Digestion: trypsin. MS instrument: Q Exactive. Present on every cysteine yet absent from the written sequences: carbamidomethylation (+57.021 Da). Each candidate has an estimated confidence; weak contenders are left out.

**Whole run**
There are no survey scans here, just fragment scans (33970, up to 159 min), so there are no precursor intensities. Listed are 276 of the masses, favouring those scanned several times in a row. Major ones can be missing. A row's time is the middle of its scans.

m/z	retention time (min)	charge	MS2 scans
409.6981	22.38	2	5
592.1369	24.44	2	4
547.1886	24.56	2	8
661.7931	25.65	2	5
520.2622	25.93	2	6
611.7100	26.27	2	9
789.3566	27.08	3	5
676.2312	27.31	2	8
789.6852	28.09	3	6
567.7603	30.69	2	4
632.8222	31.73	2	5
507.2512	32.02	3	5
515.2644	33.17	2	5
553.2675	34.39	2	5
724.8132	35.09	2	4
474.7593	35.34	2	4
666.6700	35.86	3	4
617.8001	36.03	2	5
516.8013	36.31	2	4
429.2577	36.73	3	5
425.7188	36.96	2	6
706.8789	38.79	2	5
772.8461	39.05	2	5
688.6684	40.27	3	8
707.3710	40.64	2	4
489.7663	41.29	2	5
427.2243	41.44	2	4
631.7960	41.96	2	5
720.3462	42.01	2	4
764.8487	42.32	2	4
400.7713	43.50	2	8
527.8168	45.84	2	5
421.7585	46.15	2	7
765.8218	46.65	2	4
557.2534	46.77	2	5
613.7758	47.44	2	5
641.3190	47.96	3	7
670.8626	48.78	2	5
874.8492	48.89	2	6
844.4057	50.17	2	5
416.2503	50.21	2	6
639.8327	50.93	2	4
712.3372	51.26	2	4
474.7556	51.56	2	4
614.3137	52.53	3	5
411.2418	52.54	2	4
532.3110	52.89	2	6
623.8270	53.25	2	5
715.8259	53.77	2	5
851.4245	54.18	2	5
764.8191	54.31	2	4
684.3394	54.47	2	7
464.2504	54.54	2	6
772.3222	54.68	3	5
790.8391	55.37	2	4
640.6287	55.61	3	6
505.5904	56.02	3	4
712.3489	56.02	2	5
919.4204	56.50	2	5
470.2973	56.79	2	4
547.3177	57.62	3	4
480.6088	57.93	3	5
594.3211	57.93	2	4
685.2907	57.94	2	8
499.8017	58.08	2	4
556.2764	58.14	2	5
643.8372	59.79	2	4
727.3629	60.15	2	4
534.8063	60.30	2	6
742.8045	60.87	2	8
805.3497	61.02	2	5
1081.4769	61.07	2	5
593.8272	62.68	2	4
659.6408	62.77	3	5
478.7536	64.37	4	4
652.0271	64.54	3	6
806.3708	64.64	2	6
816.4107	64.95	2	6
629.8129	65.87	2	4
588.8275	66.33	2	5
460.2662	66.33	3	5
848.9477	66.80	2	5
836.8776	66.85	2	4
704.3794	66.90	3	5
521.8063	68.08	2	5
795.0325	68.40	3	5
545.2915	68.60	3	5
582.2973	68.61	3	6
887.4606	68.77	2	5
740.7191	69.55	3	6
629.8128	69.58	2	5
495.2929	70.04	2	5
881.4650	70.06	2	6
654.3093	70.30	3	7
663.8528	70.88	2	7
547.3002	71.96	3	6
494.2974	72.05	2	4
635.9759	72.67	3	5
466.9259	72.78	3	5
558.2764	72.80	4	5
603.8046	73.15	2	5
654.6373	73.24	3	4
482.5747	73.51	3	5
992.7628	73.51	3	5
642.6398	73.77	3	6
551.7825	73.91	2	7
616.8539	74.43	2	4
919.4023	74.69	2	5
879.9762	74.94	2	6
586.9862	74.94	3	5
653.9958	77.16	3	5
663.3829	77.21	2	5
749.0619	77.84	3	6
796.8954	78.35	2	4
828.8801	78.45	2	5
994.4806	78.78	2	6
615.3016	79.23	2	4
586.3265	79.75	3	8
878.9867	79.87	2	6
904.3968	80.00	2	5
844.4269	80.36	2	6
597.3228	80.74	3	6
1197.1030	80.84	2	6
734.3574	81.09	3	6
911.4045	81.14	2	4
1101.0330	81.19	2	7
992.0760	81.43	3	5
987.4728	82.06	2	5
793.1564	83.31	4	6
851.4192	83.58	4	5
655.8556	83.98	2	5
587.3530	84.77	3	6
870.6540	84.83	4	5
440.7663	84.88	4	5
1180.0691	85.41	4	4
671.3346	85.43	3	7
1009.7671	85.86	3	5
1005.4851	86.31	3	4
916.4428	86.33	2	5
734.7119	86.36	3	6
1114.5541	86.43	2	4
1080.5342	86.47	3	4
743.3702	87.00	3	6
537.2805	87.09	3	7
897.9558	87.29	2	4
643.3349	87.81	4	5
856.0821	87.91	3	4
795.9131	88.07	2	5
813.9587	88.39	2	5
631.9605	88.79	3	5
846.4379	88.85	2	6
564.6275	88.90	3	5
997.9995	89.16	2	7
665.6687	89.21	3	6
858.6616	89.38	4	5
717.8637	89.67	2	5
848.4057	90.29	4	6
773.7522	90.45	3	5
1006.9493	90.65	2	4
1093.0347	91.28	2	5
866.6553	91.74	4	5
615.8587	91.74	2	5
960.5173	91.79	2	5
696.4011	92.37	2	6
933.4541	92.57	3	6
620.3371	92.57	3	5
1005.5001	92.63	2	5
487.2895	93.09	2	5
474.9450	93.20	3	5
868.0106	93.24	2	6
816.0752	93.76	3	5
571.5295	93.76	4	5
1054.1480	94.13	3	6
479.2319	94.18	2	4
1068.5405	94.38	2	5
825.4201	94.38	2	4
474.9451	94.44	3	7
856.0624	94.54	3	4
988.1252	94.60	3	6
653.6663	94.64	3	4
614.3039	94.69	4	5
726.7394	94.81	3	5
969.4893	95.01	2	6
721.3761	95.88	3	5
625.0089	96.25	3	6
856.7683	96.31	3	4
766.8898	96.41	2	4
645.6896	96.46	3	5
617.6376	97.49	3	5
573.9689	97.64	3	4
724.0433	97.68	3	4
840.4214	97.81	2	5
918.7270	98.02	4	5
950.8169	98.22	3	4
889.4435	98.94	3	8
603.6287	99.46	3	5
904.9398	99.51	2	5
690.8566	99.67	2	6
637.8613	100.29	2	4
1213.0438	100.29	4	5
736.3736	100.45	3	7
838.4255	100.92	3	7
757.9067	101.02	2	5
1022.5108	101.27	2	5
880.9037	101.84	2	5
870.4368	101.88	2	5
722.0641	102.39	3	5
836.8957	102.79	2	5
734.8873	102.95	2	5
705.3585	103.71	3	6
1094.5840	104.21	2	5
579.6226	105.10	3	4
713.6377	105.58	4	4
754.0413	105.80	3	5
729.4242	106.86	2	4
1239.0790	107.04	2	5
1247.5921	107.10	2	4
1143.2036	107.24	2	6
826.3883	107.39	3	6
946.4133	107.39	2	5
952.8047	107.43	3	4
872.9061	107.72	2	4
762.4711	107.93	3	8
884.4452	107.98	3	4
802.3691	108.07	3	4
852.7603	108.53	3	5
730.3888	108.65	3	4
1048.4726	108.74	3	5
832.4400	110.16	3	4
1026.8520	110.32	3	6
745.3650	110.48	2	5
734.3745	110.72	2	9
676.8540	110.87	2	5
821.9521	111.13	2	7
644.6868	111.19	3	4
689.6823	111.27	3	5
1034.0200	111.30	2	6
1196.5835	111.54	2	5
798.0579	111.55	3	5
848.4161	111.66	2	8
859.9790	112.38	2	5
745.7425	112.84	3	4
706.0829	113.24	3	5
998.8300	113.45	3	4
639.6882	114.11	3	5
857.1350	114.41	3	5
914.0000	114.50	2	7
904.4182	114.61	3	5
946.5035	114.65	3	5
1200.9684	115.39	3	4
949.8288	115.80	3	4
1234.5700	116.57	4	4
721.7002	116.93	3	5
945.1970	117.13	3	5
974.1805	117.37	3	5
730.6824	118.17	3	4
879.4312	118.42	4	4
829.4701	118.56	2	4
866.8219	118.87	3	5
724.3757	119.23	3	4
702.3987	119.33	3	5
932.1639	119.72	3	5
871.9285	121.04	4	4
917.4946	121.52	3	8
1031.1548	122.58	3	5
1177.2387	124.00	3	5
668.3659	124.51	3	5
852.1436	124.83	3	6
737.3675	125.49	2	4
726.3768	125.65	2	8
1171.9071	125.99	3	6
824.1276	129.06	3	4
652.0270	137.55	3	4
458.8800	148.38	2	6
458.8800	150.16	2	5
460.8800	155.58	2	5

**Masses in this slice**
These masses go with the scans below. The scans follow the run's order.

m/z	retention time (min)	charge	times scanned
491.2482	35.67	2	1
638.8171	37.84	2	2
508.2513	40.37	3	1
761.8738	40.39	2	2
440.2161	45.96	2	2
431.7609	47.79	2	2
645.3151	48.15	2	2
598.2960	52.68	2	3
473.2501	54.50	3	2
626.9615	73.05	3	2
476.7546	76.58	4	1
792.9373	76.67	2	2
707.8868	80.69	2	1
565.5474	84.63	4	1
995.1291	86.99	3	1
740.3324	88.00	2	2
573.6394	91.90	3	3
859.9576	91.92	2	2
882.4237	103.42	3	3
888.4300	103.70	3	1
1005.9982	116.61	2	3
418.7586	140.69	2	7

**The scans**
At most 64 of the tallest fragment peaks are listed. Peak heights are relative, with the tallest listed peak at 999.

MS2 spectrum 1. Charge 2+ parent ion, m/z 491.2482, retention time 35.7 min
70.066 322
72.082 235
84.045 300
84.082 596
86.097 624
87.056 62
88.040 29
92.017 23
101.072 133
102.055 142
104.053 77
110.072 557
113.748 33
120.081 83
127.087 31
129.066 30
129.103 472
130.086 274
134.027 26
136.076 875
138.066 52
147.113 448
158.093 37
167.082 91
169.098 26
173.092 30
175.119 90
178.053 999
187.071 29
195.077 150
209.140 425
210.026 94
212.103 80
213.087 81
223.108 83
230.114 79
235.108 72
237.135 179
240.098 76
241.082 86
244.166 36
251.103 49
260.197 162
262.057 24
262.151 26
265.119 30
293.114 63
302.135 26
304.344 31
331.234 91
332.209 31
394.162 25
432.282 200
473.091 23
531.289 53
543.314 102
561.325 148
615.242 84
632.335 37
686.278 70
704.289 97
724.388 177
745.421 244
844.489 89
Proposed peptides:
1) QEYETALK (prob. 99%)
Peak identities: 136.076 is immonium Y | 86.097 is immonium L/I | 84.082 is immonium K-NH3 | 129.103 is y1-H2O | 147.113 is y1 | 84.045 is immonium E-H2O | 130.086 is y1-NH3 | 432.282 is y4 | 724.388 is y6 | 260.197 is y2 | 561.325 is y5 | 102.055 is immonium E | 101.072 is a1 | 543.314 is y5-H2O | 704.289 is b6-H2O | 331.234 is y3 | 241.082 is b2-NH3 | 230.114 is a2 | 240.098 is b2-H2O | 302.135 is int ETA | 394.162 is int YET
Probably mixed in: HVLTGLGER, charge 2, m/z 491.28; its peaks: 175.119 is y1 | 237.135 is b2 | 531.289 is y5 | 632.335 is y6 | 745.421 is y7 | 844.489 is y8

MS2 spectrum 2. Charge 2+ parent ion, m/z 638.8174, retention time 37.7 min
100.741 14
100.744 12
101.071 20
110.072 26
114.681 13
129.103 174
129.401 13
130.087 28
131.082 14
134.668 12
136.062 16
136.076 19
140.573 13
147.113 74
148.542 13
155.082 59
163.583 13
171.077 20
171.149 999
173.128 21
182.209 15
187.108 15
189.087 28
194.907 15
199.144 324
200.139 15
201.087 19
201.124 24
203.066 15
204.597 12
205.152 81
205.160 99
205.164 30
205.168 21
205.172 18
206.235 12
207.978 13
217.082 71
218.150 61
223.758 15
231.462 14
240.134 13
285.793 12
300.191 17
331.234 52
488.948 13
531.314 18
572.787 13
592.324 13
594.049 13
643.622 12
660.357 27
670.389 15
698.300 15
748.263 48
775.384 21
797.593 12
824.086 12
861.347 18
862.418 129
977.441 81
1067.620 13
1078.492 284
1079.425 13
Proposed peptides:
1) VVTDSDEAELAK (prob. 99%)
Peak identities: 171.149 is a2 | 199.144 is b2 | 1078.492 is y10 | 129.103 is y1-H2O | 862.418 is y8 | 977.441 is y9 | 147.113 is y1 | 217.082 is int TD | 218.150 is y2 | 331.234 is y3 | 130.087 is y1-NH3 | 189.087 is int TD-CO | 660.357 is y6 | 201.124 is y2-NH3 | 775.384 is y7 | 201.087 is int EA | 531.314 is y5 | 300.191 is b3 | 203.066 is int DS | 200.139 is y2-H2O

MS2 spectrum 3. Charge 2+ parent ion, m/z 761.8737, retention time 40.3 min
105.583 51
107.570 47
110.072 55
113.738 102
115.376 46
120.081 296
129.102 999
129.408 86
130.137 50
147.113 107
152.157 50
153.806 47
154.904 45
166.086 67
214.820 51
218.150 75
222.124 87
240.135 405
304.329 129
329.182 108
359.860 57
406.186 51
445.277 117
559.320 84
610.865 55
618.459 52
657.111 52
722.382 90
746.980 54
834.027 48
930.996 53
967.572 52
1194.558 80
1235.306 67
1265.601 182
Proposed peptides:
1) EKAEDDLYNVQAK (prob. 99%)
Peak identities: 129.102 is y1-H2O | 240.135 is b2-H2O | 1265.601 is y11 | 445.277 is y4 | 329.182 is b3 | 147.113 is y1 | 722.382 is y6 | 559.320 is y5 | 1194.558 is y10 | 218.150 is y2

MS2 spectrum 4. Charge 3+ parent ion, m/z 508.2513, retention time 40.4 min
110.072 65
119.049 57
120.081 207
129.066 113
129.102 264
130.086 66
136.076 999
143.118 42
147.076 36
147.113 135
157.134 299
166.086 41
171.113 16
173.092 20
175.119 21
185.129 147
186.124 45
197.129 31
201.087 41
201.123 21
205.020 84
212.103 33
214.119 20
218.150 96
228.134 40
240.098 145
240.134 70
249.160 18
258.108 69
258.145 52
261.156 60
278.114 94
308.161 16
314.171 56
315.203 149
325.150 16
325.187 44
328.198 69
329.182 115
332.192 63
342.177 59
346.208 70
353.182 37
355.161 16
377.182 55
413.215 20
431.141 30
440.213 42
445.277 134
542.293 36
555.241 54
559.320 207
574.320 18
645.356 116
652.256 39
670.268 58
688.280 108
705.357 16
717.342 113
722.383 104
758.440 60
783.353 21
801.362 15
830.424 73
The same neutral mass as scan 3, at another charge and at about the same time. Shared peaks include scan 3's b3, y1, y2, y4, y5 and y6.
Proposed peptides:
1) EKAEDDLYNVQAK (prob. 99%)
Peak identities: 136.076 is immonium Y | 129.102 is y1-H2O | 559.320 is y5 | 147.113 is y1 | 445.277 is y4 | 329.182 is b3 | 688.280 is b6 | 722.383 is y6 | 218.150 is y2 | 278.114 is int YN | 240.134 is b2-H2O | 346.208 is y3 | 328.198 is y3-H2O | 130.086 is y1-NH3 | 342.177 is int NVQ | 670.268 is b6-H2O | 377.182 is int YNV | 555.241 is b5-H2O | 258.145 is b2 | 186.124 is int NV-CO | 440.213 is b4-H2O | 201.087 is int AE | 228.134 is int VQ | 353.182 is y6-NH3 2+ | 542.293 is y5-NH3 | 431.141 is int AEDD | 201.123 is y2-NH3 | 783.353 is b7-H2O | 214.119 is int NV | 173.092 is int AE-CO | 413.215 is int NVQA | 705.357 is y6-NH3 | 801.362 is b7

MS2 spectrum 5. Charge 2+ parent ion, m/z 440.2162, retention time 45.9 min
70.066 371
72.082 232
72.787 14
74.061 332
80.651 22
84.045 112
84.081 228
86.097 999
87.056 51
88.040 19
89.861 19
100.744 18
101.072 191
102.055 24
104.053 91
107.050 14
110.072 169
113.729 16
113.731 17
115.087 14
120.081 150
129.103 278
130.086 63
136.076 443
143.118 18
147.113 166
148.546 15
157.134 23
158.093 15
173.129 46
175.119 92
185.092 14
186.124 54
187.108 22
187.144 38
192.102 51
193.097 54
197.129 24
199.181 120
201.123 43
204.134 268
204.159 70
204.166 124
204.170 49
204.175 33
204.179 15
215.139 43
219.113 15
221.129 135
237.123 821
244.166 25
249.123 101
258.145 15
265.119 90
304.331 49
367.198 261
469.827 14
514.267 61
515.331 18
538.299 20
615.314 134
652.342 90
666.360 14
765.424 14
Proposed peptides:
1) TYTFYGK (prob. 99%)
Peak identities: 237.123 is a2 | 136.076 is immonium Y | 74.061 is a1 | 129.103 is y1-H2O | 204.134 is y2 | 367.198 is y3 | 84.081 is immonium K-NH3 | 147.113 is y1 | 120.081 is immonium F | 615.314 is y5 | 249.123 is y4-NH3 2+ | 265.119 is b2 | 130.086 is y1-NH3 | 514.267 is y4 | 186.124 is y2-H2O | 187.108 is y2-NH3

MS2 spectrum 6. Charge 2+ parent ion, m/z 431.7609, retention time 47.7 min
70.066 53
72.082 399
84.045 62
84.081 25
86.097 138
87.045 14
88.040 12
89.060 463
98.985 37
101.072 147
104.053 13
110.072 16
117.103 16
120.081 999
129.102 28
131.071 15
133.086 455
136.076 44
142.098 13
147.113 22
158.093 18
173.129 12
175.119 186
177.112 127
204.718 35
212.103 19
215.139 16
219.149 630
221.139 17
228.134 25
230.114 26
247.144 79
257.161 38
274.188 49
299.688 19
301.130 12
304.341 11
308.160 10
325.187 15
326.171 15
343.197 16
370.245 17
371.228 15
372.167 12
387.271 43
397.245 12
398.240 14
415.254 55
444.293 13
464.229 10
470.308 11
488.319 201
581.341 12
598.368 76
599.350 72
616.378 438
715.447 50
Proposed peptides:
1) FVQTLVR (prob. 99%)
Peak identities: 120.081 is immonium F | 219.149 is a2 | 616.378 is y5 | 72.082 is immonium V | 488.319 is y4 | 175.119 is y1 | 101.072 is immonium Q | 86.097 is immonium L/I | 247.144 is b2 | 598.368 is y5-H2O | 599.350 is y5-NH3 | 84.045 is immonium Q-NH3 | 715.447 is y6 | 274.188 is y2 | 387.271 is y3 | 257.161 is y2-NH3 | 230.114 is int QT | 228.134 is int VQ | 299.688 is y5-H2O 2+ | 212.103 is int QT-H2O | 158.093 is y1-NH3 | 370.245 is y3-NH3 | 343.197 is int QTL | 215.139 is int TL | 325.187 is int QTL-H2O | 470.308 is y4-H2O

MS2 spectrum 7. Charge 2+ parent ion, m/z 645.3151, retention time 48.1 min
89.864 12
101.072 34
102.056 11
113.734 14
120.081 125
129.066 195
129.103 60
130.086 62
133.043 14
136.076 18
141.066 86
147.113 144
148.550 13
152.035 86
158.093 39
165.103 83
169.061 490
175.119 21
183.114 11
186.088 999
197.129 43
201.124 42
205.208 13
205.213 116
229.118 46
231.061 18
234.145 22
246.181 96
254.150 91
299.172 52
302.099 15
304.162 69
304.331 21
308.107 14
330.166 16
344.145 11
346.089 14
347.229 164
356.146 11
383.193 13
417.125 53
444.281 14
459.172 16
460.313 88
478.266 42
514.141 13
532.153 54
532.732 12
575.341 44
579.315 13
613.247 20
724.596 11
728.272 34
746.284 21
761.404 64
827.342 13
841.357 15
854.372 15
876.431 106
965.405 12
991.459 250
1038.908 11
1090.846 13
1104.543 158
Proposed peptides:
1) GQLDDDADITVK (prob. 99%)
Peak identities: 186.088 is b2 | 169.061 is b2-NH3 | 991.459 is y9 | 347.229 is y3 | 1104.543 is y10 | 147.113 is y1 | 876.431 is y8 | 246.181 is y2 | 460.313 is y4 | 761.404 is y7 | 130.086 is y1-NH3 | 129.103 is y1-H2O | 417.125 is int DDDA | 299.172 is b3 | 229.118 is int LD | 575.341 is y5 | 201.124 is int TV | 158.093 is a2 | 101.072 is immonium Q | 231.061 is int DD | 330.166 is int DIT | 459.172 is int LDDD | 302.099 is int DDA | 346.089 is int DDD | 344.145 is int LDD | 183.114 is int TV-H2O

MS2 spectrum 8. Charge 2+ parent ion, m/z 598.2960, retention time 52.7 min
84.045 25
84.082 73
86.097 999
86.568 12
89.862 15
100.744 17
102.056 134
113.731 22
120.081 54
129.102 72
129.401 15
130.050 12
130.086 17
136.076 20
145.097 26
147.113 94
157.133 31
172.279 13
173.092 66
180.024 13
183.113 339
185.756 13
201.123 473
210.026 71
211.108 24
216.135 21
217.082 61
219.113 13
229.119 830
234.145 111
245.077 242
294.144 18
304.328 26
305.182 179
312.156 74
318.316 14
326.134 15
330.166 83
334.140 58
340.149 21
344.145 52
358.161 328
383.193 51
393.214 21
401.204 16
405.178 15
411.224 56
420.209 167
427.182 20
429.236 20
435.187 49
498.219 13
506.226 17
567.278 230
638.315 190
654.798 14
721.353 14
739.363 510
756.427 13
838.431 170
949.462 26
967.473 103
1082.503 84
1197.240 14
Proposed peptides:
1) LDEVTAFDASK (prob. 99%)
Peak identities: 86.097 is immonium L/I | 229.119 is b2 | 739.363 is y7 | 201.123 is a2 | 358.161 is b3 | 245.077 is int DE | 567.278 is y5 | 638.315 is y6 | 305.182 is y3 | 838.431 is y8 | 420.209 is y4 | 102.056 is immonium E | 234.145 is y2 | 967.473 is y9 | 147.113 is y1 | 1082.503 is y10 | 330.166 is a3 | 84.082 is immonium K-NH3 | 129.102 is y1-H2O | 173.092 is int TA | 217.082 is int DE-CO | 334.140 is int AFD | 120.081 is immonium F | 344.145 is int DEV | 435.187 is int TAFD | 145.097 is int TA-CO | 949.462 is y9-H2O | 84.045 is immonium E-H2O | 211.108 is b2-H2O | 340.149 is b3-H2O | 216.135 is y2-H2O | 130.086 is y1-NH3 | 401.204 is int EVTA | 405.178 is int AFDA | 326.134 is int DEV-H2O | 721.353 is y7-H2O | 219.113 is int AF

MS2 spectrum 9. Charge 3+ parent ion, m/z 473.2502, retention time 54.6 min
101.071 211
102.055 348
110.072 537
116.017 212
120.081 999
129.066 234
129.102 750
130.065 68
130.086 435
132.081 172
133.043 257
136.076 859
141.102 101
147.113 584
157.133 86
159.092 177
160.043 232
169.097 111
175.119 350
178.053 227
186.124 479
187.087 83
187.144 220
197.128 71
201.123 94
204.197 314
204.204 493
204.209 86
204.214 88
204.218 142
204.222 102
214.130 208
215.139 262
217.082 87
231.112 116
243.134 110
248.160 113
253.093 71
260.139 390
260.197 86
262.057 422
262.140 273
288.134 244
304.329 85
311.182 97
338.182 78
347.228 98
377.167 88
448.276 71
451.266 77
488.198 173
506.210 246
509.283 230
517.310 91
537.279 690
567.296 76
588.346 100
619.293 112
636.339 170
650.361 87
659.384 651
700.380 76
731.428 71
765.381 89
Proposed peptides:
1) KLQIGCVIEDDK (prob. 90%)
Peak identities: 129.102 is y1-H2O | 147.113 is y1 | 130.086 is y1-NH3 | 102.055 is immonium E | 262.140 is y2 | 133.043 is immonium C(cam) | 506.210 is y4 | 101.071 is immonium Q | 488.198 is y4-H2O | 619.293 is y5 | 377.167 is y3 | 700.380 is b6

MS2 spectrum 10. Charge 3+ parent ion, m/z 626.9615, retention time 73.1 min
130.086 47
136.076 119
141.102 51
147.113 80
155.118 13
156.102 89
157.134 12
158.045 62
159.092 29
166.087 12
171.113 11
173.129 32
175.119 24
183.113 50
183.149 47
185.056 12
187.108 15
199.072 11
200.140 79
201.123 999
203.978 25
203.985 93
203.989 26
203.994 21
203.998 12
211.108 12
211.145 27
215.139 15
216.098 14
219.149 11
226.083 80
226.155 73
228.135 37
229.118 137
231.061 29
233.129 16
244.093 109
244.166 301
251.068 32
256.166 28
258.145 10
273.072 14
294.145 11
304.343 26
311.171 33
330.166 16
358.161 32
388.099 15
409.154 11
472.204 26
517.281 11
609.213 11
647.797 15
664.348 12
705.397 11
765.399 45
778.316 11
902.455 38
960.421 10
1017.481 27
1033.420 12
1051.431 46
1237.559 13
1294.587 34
Proposed peptides:
1) DIENIGGYDHTFCLPK (prob. 99%)
Peak identities: 201.123 is a2 | 244.166 is y2 | 229.118 is b2 | 136.076 is immonium Y | 244.093 is int EN | 226.083 is int EN-H2O | 147.113 is y1 | 200.140 is int NI-CO | 226.155 is y2-H2O | 130.086 is y1-NH3 | 183.149 is int LP-CO | 765.399 is y6 | 902.455 is y7 | 228.135 is int NI | 1294.587 is y11 | 358.161 is b3 | 1017.481 is y8 | 211.145 is int LP | 472.204 is b4 | 330.166 is a3 | 647.797 is y11 2+ | 216.098 is int EN-CO | 1237.559 is y10 | 664.348 is y5 | 211.108 is b2-H2O | 409.154 is int TFC | 517.281 is y4 | 171.113 is int IG

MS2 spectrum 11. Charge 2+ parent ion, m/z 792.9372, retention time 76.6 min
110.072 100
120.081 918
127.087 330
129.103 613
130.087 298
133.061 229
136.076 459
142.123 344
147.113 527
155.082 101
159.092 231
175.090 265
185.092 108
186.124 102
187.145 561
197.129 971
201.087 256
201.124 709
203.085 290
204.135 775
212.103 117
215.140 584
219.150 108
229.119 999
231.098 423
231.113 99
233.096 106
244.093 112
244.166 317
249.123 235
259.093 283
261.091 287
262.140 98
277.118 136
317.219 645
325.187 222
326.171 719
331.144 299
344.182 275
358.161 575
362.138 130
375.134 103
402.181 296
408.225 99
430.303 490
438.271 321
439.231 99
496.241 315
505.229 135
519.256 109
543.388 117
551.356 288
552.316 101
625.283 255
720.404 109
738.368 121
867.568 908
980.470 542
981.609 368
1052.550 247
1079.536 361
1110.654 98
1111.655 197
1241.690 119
Proposed peptides:
1) ITEMENPNLIILGK (prob. 99%)
Peak identities: 197.129 is b2-H2O | 867.568 is y8 | 204.135 is y2 | 326.171 is b3-H2O | 317.219 is y3 | 129.103 is y1-H2O | 215.140 is b2 | 187.145 is a2 | 147.113 is y1 | 430.303 is y4 | 981.609 is y9 | 438.271 is int PNLI | 130.087 is y1-NH3 | 551.356 is int PNLII | 344.182 is b3 | 325.187 is int PNL | 362.138 is int TEM | 1241.690 is y11 | 543.388 is y5 | 375.134 is int MEN | 186.124 is y2-H2O | 439.231 is int NPNL | 1110.654 is y10
Probably mixed in: VEEFVNGALESFDK, charge 2, m/z 792.38; its peaks: 229.119 is b2 | 262.140 is y2 | 358.161 is b3 | 496.241 is y4 | 505.229 is b4 | 625.283 is y5 | 738.368 is y6 | 980.470 is y9 | 1079.536 is y10

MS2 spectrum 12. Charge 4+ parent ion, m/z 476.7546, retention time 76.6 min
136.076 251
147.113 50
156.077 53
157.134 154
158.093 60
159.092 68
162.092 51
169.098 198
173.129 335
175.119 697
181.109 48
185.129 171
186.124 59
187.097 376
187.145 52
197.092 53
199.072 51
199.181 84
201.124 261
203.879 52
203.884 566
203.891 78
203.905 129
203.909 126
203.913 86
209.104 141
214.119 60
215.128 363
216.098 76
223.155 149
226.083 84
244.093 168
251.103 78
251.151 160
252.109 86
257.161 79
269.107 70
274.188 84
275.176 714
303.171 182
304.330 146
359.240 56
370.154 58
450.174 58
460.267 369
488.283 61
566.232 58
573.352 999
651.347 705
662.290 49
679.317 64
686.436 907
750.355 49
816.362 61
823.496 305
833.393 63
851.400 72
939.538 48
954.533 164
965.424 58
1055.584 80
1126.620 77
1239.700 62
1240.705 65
Proposed peptides:
1) VNENHALATMHLLWVR (prob. 99%)
Peak identities: 573.352 is y4 | 686.436 is y5 | 175.119 is y1 | 460.267 is y3 | 823.496 is y6 | 954.533 is y7 | 274.188 is y2 | 1055.584 is y8 | 257.161 is y2-NH3 | 1126.620 is y9 | 159.092 is immonium W | 1240.705 is y10 isotope | 1239.700 is y10 | 214.119 is b2 | 158.093 is y1-NH3 | 186.124 is a2 | 370.154 is int TMH | 197.092 is b2-NH3

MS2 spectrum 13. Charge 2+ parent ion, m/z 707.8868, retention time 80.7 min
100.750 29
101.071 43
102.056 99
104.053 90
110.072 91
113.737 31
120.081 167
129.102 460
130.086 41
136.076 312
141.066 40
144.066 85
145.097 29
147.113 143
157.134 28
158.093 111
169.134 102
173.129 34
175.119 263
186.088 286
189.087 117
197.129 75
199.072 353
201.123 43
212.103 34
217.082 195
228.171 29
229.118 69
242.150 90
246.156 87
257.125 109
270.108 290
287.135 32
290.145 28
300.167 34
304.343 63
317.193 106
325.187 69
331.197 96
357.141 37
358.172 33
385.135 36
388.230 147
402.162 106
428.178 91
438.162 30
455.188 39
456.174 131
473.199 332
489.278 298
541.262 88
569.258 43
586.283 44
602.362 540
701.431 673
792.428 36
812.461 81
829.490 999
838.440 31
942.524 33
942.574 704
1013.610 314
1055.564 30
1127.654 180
Proposed peptides:
1) DTANALQVLTAAAR (prob. 99%)
Peak identities: 829.490 is y8 | 942.574 is y9 | 701.431 is y7 | 602.362 is y6 | 199.072 is b2-H2O | 473.199 is b5 | 1013.610 is y10 | 489.278 is y5 | 270.108 is b3-H2O | 186.088 is int AN | 175.119 is y1 | 217.082 is b2 | 1127.654 is y11 | 388.230 is y4 | 456.174 is b5-NH3 | 189.087 is a2 | 158.093 is y1-NH3 | 257.125 is int ANA | 402.162 is b4 | 317.193 is y3 | 242.150 is int LQ | 246.156 is y2 | 812.461 is y8-NH3 | 586.283 is b6 | 101.071 is immonium Q | 569.258 is b6-NH3 | 455.188 is b5-H2O | 385.135 is b4-NH3 | 300.167 is y3-NH3 | 358.172 is int TANA | 287.135 is int TAN

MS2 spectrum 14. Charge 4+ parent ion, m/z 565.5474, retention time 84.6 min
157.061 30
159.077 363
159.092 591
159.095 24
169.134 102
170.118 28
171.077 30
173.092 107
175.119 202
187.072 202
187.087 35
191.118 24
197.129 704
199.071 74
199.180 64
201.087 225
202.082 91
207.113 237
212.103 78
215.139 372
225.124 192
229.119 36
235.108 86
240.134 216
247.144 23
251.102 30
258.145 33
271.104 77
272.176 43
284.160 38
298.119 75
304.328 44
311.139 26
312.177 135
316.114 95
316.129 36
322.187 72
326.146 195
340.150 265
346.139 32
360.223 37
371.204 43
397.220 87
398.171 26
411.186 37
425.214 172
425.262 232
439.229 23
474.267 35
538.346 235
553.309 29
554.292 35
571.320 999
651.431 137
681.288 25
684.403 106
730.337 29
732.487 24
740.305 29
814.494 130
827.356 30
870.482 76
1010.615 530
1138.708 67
Proposed peptides:
1) EIDAESFAEEKPVYLLLHR (prob. 90%)
Peak identities: 1010.615 is y8 | 215.139 is a2 | 340.150 is b3-H2O | 538.346 is y4 | 425.262 is y3 | 175.119 is y1 | 225.124 is b2-H2O | 651.431 is y5 | 312.177 is y2 | 814.494 is y6 | 316.114 is int DAE | 1138.708 is y9 | 411.186 is b4-H2O
Probably mixed in: NSSYFVEWIPNNVK, charge 3, m/z 566.28; its peaks: 202.082 is b2 | 360.223 is y3 | 474.267 is y4 | 571.320 is y5 | 684.403 is y6 | 827.356 is b7 | 870.482 is y7

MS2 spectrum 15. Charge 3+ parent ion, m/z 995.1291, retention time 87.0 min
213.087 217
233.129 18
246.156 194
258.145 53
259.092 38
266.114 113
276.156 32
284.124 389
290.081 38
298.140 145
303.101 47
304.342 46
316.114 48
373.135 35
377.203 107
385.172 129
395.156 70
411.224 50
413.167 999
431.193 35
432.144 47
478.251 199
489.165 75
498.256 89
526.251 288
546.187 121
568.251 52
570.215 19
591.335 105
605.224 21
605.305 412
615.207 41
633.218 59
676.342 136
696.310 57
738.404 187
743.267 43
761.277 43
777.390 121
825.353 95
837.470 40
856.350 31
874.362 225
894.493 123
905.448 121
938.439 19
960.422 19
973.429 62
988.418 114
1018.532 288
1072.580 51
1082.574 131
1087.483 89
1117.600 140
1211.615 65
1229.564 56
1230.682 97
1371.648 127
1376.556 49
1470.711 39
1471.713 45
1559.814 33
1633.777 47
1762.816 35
Proposed peptides:
1) DPAEIPFGEHGAEYVCESTGVFLTTEK (prob. 99%)
Peak identities: 413.167 is b4 | 284.124 is b3 | 526.251 is b5 | 213.087 is b2 | 478.251 is y4 | 738.404 is y6 | 298.140 is int PAE | 1082.574 is y10 | 385.172 is a4 | 1371.648 is y12 | 894.493 is y8 | 266.114 is b3-H2O | 377.203 is y3 | 591.335 is y5 | 498.256 is a5 | 395.156 is b4-H2O | 1211.615 is y11 | 1229.564 is y22 2+ | 258.145 is y2-H2O | 568.251 is int PFGEH | 411.224 is int PAEI | 1633.777 is y14 | 1471.713 is y13 isotope | 837.470 is y7 | 1470.711 is y13 | 290.081 is int CE | 1762.816 is y15 | 431.193 is int PFGE | 276.156 is y2

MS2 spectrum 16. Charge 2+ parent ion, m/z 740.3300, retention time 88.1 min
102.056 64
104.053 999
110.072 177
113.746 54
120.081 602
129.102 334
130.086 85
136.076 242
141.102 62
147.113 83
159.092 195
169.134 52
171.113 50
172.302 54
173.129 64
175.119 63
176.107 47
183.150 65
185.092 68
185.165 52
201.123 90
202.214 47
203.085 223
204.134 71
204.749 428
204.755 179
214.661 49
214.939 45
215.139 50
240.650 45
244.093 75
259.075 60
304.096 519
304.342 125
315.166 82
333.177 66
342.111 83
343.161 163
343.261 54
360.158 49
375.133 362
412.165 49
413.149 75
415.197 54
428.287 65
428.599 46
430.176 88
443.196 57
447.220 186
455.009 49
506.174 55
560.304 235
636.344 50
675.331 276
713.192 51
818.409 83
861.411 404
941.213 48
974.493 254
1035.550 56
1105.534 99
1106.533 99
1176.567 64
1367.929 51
Proposed peptides:
1) DGMAMLWDLNEGK (prob. 90%)
Peak identities: 104.053 is immonium M | 304.096 is b3 | 861.411 is y7 | 375.133 is b4 | 129.102 is y1-H2O | 675.331 is y6 | 974.493 is y8 | 560.304 is y5 | 203.085 is int MA | 159.092 is immonium W | 447.220 is y4 | 343.161 is int DLN | 1106.533 is y9 isotope | 1105.534 is y9 | 130.086 is y1-NH3 | 147.113 is y1 | 315.166 is y3-H2O | 244.093 is int NE | 204.134 is y2 | 333.177 is y3 | 1176.567 is y10 | 102.056 is immonium E | 506.174 is b5 | 415.197 is int LWD

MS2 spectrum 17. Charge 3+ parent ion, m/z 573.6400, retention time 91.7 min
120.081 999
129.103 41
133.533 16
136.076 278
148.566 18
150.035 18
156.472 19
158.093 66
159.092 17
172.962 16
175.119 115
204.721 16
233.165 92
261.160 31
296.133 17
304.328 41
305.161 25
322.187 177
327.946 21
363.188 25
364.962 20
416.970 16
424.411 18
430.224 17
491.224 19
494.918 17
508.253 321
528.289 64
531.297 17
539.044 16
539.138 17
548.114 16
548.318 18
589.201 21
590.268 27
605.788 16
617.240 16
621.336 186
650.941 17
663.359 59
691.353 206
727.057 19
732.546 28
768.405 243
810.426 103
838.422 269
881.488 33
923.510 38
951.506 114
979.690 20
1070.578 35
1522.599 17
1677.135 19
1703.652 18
Proposed peptides:
1) RAQTAYFIFLGEFR (prob. 99%)
Peak identities: 120.081 is immonium F | 508.253 is y4 | 136.076 is immonium Y | 838.422 is b7 | 768.405 is y6 | 691.353 is b6 | 621.336 is y5 | 322.187 is y2 | 175.119 is y1 | 951.506 is b8 | 810.426 is a7 | 233.165 is int FI-CO | 158.093 is y1-NH3 | 528.289 is b5 | 663.359 is a6 | 923.510 is a8 | 881.488 is y7 | 261.160 is int FI | 305.161 is y2-NH3 | 491.224 is y4-NH3

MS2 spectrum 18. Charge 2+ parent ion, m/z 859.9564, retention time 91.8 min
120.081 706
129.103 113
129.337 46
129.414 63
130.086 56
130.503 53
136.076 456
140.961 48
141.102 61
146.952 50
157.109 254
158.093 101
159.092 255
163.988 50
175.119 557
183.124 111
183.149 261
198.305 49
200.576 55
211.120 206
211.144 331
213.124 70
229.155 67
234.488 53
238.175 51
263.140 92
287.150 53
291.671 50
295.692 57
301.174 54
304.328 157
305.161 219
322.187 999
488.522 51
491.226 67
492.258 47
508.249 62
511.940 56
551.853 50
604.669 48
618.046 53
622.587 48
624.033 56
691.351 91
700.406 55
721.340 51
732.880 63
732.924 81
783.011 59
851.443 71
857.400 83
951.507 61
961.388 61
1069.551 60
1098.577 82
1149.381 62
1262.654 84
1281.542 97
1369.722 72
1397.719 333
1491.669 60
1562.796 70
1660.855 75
Same neutral mass as scan 17, in a different charge state and at about the same time. The peaks in common include that scan's b6, b8, y1, y2 and y4.
Proposed peptides:
1) RAQTAYFIFLGEFR (prob. 99%)
Peak identities: 322.187 is y2 | 120.081 is immonium F | 175.119 is y1 | 136.076 is immonium Y | 1397.719 is b12 | 157.109 is y1-H2O | 305.161 is y2-NH3 | 211.120 is b2-NH3 | 158.093 is y1-NH3 | 691.351 is b6 | 1262.654 is y10 | 1098.577 is b9 | 1369.722 is a12 | 851.443 is parent-NH3 2+ | 1562.796 is y13 | 491.226 is y4-NH3 | 508.249 is y4 | 951.507 is b8

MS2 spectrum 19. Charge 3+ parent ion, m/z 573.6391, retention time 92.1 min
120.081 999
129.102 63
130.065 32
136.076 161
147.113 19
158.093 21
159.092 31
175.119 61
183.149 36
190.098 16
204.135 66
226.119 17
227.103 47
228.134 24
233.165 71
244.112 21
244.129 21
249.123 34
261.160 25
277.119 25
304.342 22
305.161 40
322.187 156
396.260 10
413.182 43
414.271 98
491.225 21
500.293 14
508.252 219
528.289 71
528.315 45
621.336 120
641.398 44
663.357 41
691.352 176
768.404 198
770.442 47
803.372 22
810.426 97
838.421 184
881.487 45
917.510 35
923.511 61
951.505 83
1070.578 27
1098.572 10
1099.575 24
Same precursor as scan 17 and at about the same time. Recurring here: that scan's b7, b8, y1, y2, y4, y5, y6 and y7.
Proposed peptides:
1) RAQTAYFIFLGEFR (prob. 99%)
Peak identities: 120.081 is immonium F | 508.252 is y4 | 768.404 is y6 | 838.421 is b7 | 691.352 is b6 | 136.076 is immonium Y | 322.187 is y2 | 621.336 is y5 | 810.426 is a7 | 951.505 is b8 | 528.289 is b5 | 233.165 is int FI-CO | 175.119 is y1 | 923.511 is a8 | 881.487 is y7 | 663.357 is a6 | 305.161 is y2-NH3 | 249.123 is int EF-CO | 1070.578 is a9 | 277.119 is int EF | 261.160 is int FI | 158.093 is y1-NH3 | 491.225 is y4-NH3 | 226.119 is y3 2+ | 500.293 is a5 | 1098.572 is b9

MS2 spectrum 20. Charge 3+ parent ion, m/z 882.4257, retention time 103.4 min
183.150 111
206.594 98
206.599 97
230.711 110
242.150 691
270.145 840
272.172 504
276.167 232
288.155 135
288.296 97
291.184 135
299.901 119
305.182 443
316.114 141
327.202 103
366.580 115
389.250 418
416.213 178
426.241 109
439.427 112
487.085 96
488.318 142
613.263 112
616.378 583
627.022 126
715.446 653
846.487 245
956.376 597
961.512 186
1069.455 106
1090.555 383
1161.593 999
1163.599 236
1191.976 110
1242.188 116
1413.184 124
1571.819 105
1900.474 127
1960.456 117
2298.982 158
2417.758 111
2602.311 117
Proposed peptides:
1) SSLQPPASMENNDIAEDMVQVLTR (prob. 90%)
Peak identities: 1161.593 is y10 | 270.145 is b3-H2O | 242.150 is int LQ | 715.446 is y6 | 616.378 is y5 | 389.250 is y3 | 1090.555 is y9 | 846.487 is y7 | 276.167 is y2 | 961.512 is y8 | 416.213 is b4 | 488.318 is y4 | 316.114 is int AED | 288.155 is b3 | 613.263 is int PPASME | 327.202 is int VQV

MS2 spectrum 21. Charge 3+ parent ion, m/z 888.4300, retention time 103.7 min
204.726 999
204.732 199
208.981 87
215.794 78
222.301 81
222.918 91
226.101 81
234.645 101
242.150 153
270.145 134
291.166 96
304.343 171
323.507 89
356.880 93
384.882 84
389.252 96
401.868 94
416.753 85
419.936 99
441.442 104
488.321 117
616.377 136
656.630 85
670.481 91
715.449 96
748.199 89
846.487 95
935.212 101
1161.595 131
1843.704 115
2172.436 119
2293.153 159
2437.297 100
Proposed peptides:
1) SSLQPPASM(+15.99)ENNDIAEDMVQVLTR isolated at M+2 (prob. 65%)
2) SSLQP(+15.99)PASMENNDIAEDMVQVLTR isolated at M+2 (prob. 10%)
3) SSLQPP(+15.99)ASMENNDIAEDMVQVLTR isolated at M+2 (prob. 10%)
Peak identities, assuming the first: 616.377 is y5 | 270.145 is b3-H2O | 1161.595 is y10 | 488.321 is y4 | 389.252 is y3 | 715.449 is y6 | 846.487 is y7

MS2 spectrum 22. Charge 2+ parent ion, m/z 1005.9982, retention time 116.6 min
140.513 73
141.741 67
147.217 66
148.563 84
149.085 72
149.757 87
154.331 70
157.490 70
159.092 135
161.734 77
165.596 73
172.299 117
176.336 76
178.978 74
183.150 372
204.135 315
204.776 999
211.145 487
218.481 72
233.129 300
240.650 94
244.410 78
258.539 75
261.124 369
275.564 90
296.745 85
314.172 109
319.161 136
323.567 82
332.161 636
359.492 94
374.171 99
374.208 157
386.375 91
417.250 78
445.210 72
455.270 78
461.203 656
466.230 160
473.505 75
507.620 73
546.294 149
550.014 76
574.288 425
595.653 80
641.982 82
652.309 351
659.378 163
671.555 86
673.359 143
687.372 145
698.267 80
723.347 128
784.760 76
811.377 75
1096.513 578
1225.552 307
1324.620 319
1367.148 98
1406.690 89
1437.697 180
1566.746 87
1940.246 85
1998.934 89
Proposed peptides:
1) LPYAEIVEPFEAWFDGK (prob. 99%)
Peak identities: 461.203 is int PYAE | 332.161 is int PYA | 1096.513 is y9 | 211.145 is b2 | 574.288 is b5 | 183.150 is a2 | 652.309 is y5 | 1324.620 is y11 | 204.135 is y2 | 1225.552 is y10 | 1437.697 is y12 | 659.378 is a6 | 466.230 is y4 | 374.208 is b3 | 546.294 is a5 | 687.372 is b6 | 673.359 is int PYAEIV | 319.161 is y3 | 159.092 is immonium W | 723.347 is y6 | 314.172 is int AEI | 374.171 is int EPF | 1566.746 is y13 | 445.210 is int PFEA

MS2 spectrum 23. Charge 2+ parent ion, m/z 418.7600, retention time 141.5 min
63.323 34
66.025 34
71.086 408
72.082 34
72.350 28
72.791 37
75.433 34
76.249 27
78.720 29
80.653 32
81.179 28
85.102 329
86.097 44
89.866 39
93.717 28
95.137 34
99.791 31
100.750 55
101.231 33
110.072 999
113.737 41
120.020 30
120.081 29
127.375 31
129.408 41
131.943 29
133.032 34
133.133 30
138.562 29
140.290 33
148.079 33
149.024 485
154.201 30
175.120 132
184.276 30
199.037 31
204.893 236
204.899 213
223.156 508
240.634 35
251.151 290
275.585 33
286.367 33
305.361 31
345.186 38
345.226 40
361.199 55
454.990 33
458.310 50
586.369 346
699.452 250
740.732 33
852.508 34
Proposed peptides: unassigned

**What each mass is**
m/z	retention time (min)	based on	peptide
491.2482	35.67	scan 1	QEYETALK
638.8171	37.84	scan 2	VVTDSDEAELAK
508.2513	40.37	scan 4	EKAEDDLYNVQAK
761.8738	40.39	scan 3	EKAEDDLYNVQAK
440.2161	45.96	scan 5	TYTFYGK
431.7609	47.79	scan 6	FVQTLVR
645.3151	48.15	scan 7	GQLDDDADITVK
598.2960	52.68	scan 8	LDEVTAFDASK
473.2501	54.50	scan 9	KLQIGCVIEDDK
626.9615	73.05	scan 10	DIENIGGYDHTFCLPK
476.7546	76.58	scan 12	VNENHALATMHLLWVR
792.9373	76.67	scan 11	ITEMENPNLIILGK
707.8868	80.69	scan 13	DTANALQVLTAAAR
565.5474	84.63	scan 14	EIDAESFAEEKPVYLLLHR
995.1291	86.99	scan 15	DPAEIPFGEHGAEYVCESTGVFLTTEK
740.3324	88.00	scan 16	DGMAMLWDLNEGK
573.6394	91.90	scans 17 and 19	RAQTAYFIFLGEFR
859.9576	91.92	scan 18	RAQTAYFIFLGEFR
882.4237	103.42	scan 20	SSLQPPASMENNDIAEDMVQVLTR
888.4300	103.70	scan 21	SSLQPPASM(+15.99)ENNDIAEDMVQVLTR isolated at M+2 (site uncertain)
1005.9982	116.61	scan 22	LPYAEIVEPFEAWFDGK
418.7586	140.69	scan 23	unassigned